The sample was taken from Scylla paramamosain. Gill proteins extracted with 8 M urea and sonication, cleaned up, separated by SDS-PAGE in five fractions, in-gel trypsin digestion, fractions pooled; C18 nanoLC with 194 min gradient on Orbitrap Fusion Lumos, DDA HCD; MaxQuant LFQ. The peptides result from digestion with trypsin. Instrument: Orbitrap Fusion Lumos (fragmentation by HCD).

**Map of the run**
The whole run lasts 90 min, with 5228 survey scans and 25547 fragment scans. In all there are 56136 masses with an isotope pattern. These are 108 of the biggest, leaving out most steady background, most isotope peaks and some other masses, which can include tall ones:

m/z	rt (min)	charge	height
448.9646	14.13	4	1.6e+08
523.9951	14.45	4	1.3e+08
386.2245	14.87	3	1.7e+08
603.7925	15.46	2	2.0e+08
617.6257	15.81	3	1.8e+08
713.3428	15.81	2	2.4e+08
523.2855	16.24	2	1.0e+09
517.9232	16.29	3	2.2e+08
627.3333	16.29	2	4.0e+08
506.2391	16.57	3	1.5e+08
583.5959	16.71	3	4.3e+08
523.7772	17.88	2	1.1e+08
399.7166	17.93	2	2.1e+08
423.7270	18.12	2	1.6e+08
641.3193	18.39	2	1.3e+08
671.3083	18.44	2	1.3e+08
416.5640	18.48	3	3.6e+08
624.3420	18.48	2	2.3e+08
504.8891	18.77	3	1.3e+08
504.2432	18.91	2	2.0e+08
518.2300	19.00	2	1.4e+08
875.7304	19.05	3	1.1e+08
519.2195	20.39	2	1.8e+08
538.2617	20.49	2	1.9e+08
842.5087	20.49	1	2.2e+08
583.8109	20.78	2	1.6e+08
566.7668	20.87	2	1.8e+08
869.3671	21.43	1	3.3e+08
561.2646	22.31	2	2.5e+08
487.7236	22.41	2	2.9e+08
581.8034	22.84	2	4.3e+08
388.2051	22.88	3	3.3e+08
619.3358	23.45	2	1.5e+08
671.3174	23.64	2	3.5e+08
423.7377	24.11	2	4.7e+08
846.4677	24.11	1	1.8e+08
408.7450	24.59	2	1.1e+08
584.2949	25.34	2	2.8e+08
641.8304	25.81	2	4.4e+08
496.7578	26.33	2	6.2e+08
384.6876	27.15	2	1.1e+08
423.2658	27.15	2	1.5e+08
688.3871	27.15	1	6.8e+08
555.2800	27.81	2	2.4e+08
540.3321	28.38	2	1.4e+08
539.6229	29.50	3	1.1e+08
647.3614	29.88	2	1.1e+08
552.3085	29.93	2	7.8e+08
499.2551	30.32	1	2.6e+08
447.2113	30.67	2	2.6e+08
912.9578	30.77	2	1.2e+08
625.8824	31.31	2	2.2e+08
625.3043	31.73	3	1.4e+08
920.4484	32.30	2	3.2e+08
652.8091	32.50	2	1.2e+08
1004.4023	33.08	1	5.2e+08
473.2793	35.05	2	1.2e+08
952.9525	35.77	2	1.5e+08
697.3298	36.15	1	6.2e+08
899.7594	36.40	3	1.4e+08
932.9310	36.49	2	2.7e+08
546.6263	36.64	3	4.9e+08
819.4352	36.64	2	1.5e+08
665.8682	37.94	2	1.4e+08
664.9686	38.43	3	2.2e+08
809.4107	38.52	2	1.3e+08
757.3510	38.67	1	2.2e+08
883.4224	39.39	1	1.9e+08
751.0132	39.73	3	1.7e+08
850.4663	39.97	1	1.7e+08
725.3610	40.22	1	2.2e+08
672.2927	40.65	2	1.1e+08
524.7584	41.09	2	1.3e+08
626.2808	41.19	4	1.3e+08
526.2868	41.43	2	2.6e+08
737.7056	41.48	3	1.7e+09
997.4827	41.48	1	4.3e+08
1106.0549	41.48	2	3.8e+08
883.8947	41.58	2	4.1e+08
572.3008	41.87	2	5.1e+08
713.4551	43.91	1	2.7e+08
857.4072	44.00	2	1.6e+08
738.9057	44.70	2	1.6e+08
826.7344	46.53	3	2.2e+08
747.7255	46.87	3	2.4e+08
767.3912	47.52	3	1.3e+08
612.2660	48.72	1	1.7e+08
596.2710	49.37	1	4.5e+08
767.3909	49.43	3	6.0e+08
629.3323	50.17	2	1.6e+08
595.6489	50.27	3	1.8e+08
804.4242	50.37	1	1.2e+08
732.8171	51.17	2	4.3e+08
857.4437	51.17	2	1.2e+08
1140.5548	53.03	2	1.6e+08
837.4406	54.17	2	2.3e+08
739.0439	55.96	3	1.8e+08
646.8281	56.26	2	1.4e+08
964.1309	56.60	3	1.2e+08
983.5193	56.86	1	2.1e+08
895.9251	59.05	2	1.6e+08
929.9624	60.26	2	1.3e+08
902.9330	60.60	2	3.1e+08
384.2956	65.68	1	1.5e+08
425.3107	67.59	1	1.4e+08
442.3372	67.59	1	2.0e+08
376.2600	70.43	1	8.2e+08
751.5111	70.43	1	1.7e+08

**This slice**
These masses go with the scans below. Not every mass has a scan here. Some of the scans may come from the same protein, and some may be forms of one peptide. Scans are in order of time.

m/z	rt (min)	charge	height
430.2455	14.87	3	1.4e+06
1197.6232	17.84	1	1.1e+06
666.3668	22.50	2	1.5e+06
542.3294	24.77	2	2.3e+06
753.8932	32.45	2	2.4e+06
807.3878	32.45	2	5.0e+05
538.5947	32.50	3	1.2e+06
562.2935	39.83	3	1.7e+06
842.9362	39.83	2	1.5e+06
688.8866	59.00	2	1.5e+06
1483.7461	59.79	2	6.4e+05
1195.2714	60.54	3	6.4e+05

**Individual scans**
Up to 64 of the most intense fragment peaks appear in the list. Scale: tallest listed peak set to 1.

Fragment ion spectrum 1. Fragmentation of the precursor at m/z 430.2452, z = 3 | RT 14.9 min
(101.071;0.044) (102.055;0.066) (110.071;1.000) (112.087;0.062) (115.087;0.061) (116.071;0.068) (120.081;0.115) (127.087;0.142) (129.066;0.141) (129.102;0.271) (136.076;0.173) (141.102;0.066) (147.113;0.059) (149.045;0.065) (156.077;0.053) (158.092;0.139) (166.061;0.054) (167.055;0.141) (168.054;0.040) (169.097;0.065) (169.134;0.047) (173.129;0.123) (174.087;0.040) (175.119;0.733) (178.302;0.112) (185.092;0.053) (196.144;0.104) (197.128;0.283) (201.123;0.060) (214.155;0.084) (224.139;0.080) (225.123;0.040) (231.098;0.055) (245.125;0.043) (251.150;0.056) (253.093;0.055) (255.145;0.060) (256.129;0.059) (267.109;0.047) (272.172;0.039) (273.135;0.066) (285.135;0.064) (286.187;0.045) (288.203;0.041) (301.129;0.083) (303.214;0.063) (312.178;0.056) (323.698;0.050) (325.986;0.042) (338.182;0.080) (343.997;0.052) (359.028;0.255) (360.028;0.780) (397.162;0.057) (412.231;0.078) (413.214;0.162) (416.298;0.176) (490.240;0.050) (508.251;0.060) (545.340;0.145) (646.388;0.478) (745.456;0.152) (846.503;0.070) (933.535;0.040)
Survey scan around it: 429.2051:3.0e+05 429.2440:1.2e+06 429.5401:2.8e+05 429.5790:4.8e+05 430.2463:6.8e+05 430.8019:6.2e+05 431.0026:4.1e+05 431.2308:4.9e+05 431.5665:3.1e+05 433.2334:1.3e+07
Peptide candidates:
- QINSTVTELKR [99%]
From: Reticulon-like protein (O3P69_007713, A0AAW0UZK3)
Assigned peaks:
* 175.119 = y1
* 646.388 = y5
* 416.298 = y3
* 745.456 = y6
* 545.340 = y4
* 158.092 = y1-NH3
* 214.155 = a2
* 338.182 = b3-H2O
* 224.139 = b2-H2O
* 846.503 = y7
* 102.055 = immonium E
* 303.214 = y2
* 112.087 = immonium R-NH3
* 323.698 = y5++
* 286.187 = y2-NH3
* 101.071 = a1
* 933.535 = y8
* 225.123 = b2-NH3

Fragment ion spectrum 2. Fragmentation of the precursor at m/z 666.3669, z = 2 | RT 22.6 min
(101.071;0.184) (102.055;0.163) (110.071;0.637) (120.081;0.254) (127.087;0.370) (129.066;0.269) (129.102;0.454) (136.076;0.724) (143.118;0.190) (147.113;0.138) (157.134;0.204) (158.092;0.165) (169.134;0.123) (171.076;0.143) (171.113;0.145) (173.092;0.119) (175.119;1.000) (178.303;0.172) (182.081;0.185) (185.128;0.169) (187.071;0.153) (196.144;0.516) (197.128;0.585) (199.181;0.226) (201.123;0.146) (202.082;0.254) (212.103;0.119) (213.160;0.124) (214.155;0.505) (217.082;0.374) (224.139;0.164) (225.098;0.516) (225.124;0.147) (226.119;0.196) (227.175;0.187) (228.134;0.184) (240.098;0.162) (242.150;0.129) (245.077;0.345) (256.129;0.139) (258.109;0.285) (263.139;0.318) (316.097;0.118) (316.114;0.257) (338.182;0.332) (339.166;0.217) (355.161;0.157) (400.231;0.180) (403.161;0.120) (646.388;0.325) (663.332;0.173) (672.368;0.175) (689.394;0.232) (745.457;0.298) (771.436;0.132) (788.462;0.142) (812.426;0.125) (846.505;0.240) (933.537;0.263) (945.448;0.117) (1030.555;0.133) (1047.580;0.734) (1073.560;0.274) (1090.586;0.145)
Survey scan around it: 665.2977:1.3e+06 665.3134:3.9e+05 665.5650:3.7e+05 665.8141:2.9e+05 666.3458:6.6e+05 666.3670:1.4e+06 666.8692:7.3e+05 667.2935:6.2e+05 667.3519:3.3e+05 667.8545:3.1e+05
Peptide candidates: no confident match

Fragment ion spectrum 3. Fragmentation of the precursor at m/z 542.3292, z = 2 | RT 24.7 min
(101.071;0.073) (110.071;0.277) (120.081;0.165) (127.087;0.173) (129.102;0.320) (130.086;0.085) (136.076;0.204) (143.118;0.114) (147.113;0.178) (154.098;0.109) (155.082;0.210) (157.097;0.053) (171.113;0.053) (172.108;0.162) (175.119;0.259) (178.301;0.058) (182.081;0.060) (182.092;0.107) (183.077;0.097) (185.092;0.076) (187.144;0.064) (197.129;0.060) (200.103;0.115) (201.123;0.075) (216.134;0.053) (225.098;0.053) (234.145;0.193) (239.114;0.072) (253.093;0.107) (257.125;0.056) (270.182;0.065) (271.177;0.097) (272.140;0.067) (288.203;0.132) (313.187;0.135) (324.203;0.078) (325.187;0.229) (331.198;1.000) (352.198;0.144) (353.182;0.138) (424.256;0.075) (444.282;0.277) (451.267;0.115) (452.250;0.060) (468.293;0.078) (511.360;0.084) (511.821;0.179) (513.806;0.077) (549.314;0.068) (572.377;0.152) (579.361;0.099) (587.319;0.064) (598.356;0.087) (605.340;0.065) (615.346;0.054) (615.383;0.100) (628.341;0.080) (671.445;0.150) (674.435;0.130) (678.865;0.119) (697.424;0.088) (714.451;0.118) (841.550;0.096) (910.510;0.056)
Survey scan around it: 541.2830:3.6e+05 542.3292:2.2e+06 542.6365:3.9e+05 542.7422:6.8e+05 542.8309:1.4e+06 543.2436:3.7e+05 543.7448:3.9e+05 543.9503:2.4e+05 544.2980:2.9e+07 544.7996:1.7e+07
Peptide candidates:
- QAGLVK[Carbamyl]LPSK [90%]
From: Vacuolar proton pump subunit B (O3P69_012362, A0A168SAB3)
Assigned peaks:
* 331.198 = y3
* 129.102 = y1-H2O
* 444.282 = y4
* 234.145 = y2
* 147.113 = y1
* 172.108 = a2
* 352.198 = b4-H2O
* 353.182 = b4-NH3
* 313.187 = y3-H2O
* 714.451 = y6
* 451.267 = b5-H2O
* 200.103 = b2
* 143.118 = int(GL-CO)
* 182.092 = b2-H2O
* 615.383 = y5
* 271.177 = int(VK[Carbamyl])
* 183.077 = b2-NH3
* 697.424 = y6-NH3
* 598.356 = y5-NH3
* 130.086 = y1-NH3
* 185.092 = int(PS)
* 101.071 = a1
* 239.114 = b3-H2O
* 270.182 = int(GLV)
* 452.250 = b5-NH3
* 257.125 = b3
* 171.113 = int(GL)
* 157.097 = int(PS-CO)
* 216.134 = y2-H2O

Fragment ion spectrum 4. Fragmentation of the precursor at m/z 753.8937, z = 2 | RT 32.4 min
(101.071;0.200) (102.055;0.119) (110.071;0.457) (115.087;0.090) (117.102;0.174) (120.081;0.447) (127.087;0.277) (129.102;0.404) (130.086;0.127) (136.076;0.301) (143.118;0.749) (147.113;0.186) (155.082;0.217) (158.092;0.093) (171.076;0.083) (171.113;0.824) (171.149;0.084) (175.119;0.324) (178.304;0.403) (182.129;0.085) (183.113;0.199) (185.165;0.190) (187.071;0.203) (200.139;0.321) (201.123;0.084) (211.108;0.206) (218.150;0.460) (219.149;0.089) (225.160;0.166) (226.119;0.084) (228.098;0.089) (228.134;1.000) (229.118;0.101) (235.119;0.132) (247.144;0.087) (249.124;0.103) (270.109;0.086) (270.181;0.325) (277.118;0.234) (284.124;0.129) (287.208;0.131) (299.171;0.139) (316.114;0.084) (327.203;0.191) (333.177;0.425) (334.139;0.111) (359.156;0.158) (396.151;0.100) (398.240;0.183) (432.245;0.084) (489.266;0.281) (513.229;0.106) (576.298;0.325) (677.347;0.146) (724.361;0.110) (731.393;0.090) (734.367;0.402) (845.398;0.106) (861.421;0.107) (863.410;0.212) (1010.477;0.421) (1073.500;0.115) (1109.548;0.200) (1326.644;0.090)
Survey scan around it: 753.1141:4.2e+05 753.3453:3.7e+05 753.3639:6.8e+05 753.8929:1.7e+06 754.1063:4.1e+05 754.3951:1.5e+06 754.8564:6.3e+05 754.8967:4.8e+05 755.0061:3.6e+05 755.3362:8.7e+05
Peptide candidates:
- AVVQVFEGTSGVDAK [99%]
From: Vacuolar proton pump subunit B (O3P69_012362, A0A168SAB3)
Assigned peaks:
* 228.134 = int(VQ)
* 171.113 = b2
* 143.118 = a2
* 218.150 = y2
* 120.081 = immonium F
* 333.177 = y3
* 1010.477 = y10
* 129.102 = y1-H2O
* 734.367 = y8
* 270.181 = b3
* 576.298 = y6
* 200.139 = y2-H2O
* 489.266 = y5
* 277.118 = int(FE)
* 863.410 = y9
* 187.071 = int(EG)
* 1109.548 = y11
* 101.071 = immonium Q
* 327.203 = int(VVQ)
* 147.113 = y1
* 398.240 = b4
* 359.156 = int(SGVD)
* 677.347 = y7
* 130.086 = y1-NH3
* 102.055 = immonium E
* 334.139 = int(FEG)
* 845.398 = y9-H2O
* 249.124 = int(FE-CO)
* 219.149 = int(VF-CO)
* 247.144 = int(VF)
* 432.245 = y4
* 201.123 = y2-NH3

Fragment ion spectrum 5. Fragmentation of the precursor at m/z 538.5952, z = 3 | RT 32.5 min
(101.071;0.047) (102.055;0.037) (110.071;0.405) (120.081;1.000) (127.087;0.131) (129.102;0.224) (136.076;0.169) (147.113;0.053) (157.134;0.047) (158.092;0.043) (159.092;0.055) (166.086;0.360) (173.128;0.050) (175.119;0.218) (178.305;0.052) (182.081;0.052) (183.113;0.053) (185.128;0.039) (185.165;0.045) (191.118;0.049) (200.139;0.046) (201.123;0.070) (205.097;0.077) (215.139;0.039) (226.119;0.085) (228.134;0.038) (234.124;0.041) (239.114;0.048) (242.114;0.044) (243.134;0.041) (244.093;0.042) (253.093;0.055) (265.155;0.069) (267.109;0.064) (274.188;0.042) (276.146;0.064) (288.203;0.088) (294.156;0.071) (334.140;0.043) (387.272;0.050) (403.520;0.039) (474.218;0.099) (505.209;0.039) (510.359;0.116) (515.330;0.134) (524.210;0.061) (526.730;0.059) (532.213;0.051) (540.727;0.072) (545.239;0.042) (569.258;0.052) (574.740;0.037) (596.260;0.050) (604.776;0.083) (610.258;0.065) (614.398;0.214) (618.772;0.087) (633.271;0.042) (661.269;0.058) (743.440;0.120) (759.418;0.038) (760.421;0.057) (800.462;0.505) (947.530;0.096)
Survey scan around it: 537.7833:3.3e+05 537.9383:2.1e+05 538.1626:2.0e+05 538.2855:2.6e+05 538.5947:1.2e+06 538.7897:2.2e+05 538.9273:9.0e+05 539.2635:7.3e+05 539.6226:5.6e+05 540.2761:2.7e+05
Peptide candidates:
- GVHDDHKDNFAIVF [99%]
From: Vacuolar proton pump subunit B (O3P69_012362, A0A168SAB3)
Assigned peaks:
* 120.081 = immonium F
* 110.071 = immonium H
* 166.086 = y1
* 129.102 = a2
* 618.772 = b11++
* 205.097 = b4++
* 294.156 = b3
* 265.155 = y2
* 610.258 = b11-NH3++
* 276.146 = b3-H2O
* 524.210 = b5
* 661.269 = b6
* 633.271 = a6
* 574.740 = b10-NH3++

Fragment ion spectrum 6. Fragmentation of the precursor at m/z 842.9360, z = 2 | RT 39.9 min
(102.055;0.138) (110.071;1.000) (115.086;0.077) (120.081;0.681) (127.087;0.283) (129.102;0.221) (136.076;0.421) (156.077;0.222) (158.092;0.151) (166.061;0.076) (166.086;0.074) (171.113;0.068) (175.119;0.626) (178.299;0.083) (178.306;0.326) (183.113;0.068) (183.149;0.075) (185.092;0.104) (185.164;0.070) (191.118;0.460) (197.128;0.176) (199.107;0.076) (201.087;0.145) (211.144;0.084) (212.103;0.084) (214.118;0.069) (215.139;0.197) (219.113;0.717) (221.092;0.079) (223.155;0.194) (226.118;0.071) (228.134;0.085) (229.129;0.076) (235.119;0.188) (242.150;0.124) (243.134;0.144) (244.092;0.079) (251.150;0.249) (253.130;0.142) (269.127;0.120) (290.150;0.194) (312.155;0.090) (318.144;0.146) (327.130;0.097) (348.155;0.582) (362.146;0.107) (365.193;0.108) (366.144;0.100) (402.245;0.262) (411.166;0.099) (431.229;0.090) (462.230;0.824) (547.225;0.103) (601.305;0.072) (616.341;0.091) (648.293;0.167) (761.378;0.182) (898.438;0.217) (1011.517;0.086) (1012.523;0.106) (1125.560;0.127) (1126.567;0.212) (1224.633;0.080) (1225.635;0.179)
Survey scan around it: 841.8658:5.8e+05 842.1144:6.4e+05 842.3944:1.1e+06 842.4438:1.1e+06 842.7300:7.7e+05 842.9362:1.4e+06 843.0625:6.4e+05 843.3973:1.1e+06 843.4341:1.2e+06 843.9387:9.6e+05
Peptide candidates:
- FAEIVNLHLADGTER [99%]
From: Vacuolar proton pump subunit B (O3P69_012362, A0A168SAB3)
Assigned peaks:
* 110.071 = immonium H
* 462.230 = y4
* 219.113 = b2
* 120.081 = immonium F
* 175.119 = y1
* 348.155 = b3
* 191.118 = a2
* 251.150 = int(LH)
* 898.438 = y8
* 215.139 = int(EI-CO)
* 223.155 = int(LH-CO)
* 761.378 = y7
* 648.293 = y6
* 158.092 = y1-NH3
* 201.087 = int(AE)
* 243.134 = int(EI)
* 102.055 = immonium E
* 1125.560 = y10
* 365.193 = int(NLH)
* 1012.523 = y9 isotope
* 1011.517 = y9
* 228.134 = int(NL)
* 1224.633 = y11
* 244.092 = int(ADG)
* 214.118 = int(VN)

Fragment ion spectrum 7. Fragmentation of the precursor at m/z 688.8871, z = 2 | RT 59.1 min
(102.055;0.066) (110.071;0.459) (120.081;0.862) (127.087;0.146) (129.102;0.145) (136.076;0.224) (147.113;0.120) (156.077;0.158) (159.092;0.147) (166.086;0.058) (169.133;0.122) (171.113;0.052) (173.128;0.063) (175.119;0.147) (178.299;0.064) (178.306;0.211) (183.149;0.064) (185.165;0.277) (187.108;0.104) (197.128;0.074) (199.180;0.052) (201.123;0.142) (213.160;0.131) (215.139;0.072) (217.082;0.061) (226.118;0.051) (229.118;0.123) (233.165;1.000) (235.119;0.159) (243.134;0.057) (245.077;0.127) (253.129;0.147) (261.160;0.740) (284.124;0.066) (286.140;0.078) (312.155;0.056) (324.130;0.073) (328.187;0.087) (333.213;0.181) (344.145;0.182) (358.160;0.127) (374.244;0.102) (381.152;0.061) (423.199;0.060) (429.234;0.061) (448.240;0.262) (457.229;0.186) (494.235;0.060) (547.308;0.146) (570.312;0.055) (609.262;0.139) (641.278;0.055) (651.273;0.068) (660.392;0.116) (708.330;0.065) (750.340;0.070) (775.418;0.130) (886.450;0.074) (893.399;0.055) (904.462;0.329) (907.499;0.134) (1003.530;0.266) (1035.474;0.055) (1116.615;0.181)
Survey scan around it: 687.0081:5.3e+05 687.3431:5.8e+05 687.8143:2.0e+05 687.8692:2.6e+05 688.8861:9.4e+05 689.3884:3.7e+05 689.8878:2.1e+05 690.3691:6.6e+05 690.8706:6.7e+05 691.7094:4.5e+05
Peptide candidates:
- LFLVEDLVDSVK [99%]
From: Reticulon-like protein (O3P69_007713, A0AAW0UZK3)
Assigned peaks:
* 233.165 = a2
* 120.081 = immonium F
* 261.160 = b2
* 904.462 = y8
* 185.165 = int(LV-CO)
* 1003.530 = y9
* 448.240 = y4
* 457.229 = int(LVED)
* 344.145 = int(VED)
* 333.213 = y3
* 1116.615 = y10
* 547.308 = y5
* 129.102 = y1-H2O
* 201.123 = int(VE-CO)
* 213.160 = int(LV)
* 775.418 = y7
* 358.160 = int(EDL)
* 245.077 = int(ED)
* 229.118 = int(VE)
* 147.113 = y1
* 660.392 = y6
* 187.108 = int(SV)
* 374.244 = b3
* 328.187 = int(DLV)
* 886.450 = y8-H2O
* 102.055 = immonium E
* 217.082 = int(ED-CO)

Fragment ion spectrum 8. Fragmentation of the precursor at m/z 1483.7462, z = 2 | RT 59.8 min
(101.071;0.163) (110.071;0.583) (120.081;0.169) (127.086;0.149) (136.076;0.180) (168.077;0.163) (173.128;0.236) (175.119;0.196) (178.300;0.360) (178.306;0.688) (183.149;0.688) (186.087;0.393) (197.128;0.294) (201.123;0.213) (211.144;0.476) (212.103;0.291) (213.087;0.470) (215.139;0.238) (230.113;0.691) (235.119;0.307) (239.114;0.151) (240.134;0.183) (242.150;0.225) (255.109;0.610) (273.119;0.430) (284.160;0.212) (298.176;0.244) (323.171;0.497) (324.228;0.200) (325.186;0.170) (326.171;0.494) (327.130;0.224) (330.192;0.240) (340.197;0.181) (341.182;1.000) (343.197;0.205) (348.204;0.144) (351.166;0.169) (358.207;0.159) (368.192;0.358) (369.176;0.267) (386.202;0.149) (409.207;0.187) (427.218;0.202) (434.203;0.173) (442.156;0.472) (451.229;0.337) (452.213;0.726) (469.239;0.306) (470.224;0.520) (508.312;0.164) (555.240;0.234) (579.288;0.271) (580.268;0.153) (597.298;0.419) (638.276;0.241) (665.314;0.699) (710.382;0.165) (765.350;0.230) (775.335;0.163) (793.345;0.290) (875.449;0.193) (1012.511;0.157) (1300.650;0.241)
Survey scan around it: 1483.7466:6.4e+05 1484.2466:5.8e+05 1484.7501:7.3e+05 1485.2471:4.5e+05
Peptide candidates:
- QGSITQIPILTM[Oxidation]PNDDITHPIPDLTGY [60%]
From: Vacuolar proton pump subunit B (O3P69_012362, A0A168SAB3), if the peptide is right
Assigned peaks:
* 665.314 = y6
* 255.109 = b3-H2O
* 110.071 = immonium H
* 470.224 = b5-NH3
* 326.171 = int(IPD)
* 442.156 = int(PNDD)
* 273.119 = b3
* 597.298 = b6-H2O
* 186.087 = b2
* 368.192 = b4-H2O
* 469.239 = b5-H2O
* 369.176 = b4-NH3
* 555.240 = int(PNDDI)
* 327.130 = int(PND)
* 343.197 = int(ITQ)
* 427.218 = int(PDLT)
* 324.228 = int(IPI)
* 875.449 = y8
* 136.076 = immonium Y
* 325.186 = int(ITQ-H2O)
* 710.382 = b7-H2O
* 168.077 = b2-H2O
* 101.071 = a1
* 358.207 = a4
* 1012.511 = y9
* 386.202 = b4
* 348.204 = int(HPI)

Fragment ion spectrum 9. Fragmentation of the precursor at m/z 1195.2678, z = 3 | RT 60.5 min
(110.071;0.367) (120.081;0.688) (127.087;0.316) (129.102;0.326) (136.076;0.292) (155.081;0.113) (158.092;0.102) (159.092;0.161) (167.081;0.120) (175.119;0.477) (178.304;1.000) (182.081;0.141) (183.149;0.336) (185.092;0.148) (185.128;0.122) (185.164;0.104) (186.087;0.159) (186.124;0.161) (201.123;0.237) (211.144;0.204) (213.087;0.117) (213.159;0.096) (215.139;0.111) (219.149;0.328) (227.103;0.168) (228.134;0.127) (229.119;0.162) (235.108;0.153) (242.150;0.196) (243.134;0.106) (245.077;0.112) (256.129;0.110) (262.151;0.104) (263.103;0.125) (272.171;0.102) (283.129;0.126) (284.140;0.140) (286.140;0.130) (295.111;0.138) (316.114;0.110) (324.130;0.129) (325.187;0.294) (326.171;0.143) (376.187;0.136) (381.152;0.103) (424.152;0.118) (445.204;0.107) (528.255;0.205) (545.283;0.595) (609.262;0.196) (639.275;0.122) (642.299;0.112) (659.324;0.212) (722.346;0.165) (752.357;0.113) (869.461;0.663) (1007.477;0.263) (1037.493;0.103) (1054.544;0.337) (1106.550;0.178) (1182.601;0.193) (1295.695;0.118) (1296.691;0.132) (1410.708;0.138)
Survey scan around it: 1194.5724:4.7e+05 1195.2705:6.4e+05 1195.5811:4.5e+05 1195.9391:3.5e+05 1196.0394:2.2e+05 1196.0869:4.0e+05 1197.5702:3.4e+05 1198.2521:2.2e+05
Peptide candidates:
- VFN[Deamidated]GSGKPIDQGPSVLAEDFLDIQGQPINPWSR as its M+1 isotope [80%]
- VFNGSGKPIDQ[Deamidated]GPSVLAEDFLDIQGQPINPWSR as its M+1 isotope [5%]
From: Vacuolar proton pump subunit B (O3P69_012362, A0A168SAB3)
Assigned peaks (best match):
* 120.081 = immonium F
* 869.461 = y7
* 545.283 = y4
* 175.119 = y1
* 1054.544 = y9
* 219.149 = a2
* 325.187 = int(PIN)
* 659.324 = y5
* 528.255 = y4-NH3
* 1182.601 = y10
* 159.092 = immonium W
* 326.171 = int(PID)
* 1410.708 = y12
* 376.187 = int(DFL)
* 1296.691 = y11 isotope
* 1295.695 = y11
* 642.299 = y5-NH3
* 316.114 = int(AED)
* 262.151 = y2
* 158.092 = y1-NH3

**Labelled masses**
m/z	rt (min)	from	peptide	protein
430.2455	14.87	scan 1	QINSTVTELKR	Reticulon-like protein (A0AAW0UZK3)
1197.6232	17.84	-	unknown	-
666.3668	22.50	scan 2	unknown	-
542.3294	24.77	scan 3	QAGLVK[Carbamyl]LPSK	Vacuolar proton pump subunit B (A0A168SAB3)
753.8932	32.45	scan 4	AVVQVFEGTSGVDAK	Vacuolar proton pump subunit B (A0A168SAB3)
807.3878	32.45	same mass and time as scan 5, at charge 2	GVHDDHKDNFAIVF	Vacuolar proton pump subunit B (A0A168SAB3)
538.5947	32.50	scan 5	GVHDDHKDNFAIVF	Vacuolar proton pump subunit B (A0A168SAB3)
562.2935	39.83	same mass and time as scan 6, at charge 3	FAEIVNLHLADGTER	Vacuolar proton pump subunit B (A0A168SAB3)
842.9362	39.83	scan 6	FAEIVNLHLADGTER	Vacuolar proton pump subunit B (A0A168SAB3)
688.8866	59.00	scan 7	LFLVEDLVDSVK	Reticulon-like protein (A0AAW0UZK3)
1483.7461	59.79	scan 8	QGSITQIPILTM[Oxidation]PNDDITHPIPDLTGY (uncertain)	Vacuolar proton pump subunit B (A0A168SAB3), if the peptide is right
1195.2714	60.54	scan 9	VFN[Deamidated]GSGKPIDQGPSVLAEDFLDIQGQPINPWSR as its M+1 isotope (uncertain)	Vacuolar proton pump subunit B (A0A168SAB3)

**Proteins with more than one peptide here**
- Scans 1 and 7: 2 peptides of Reticulon-like protein (O3P69_007713, A0AAW0UZK3). These scans cover residues 537-559 of its 632 residues.
- Scans 3, 4, 5, 6 and 9: 5 peptides of Vacuolar proton pump subunit B (O3P69_012362, A0A168SAB3). These scans cover residues 46-60, 72-86, 109-141 and 187-210 of its 489 residues. Scan 8 may belong here too.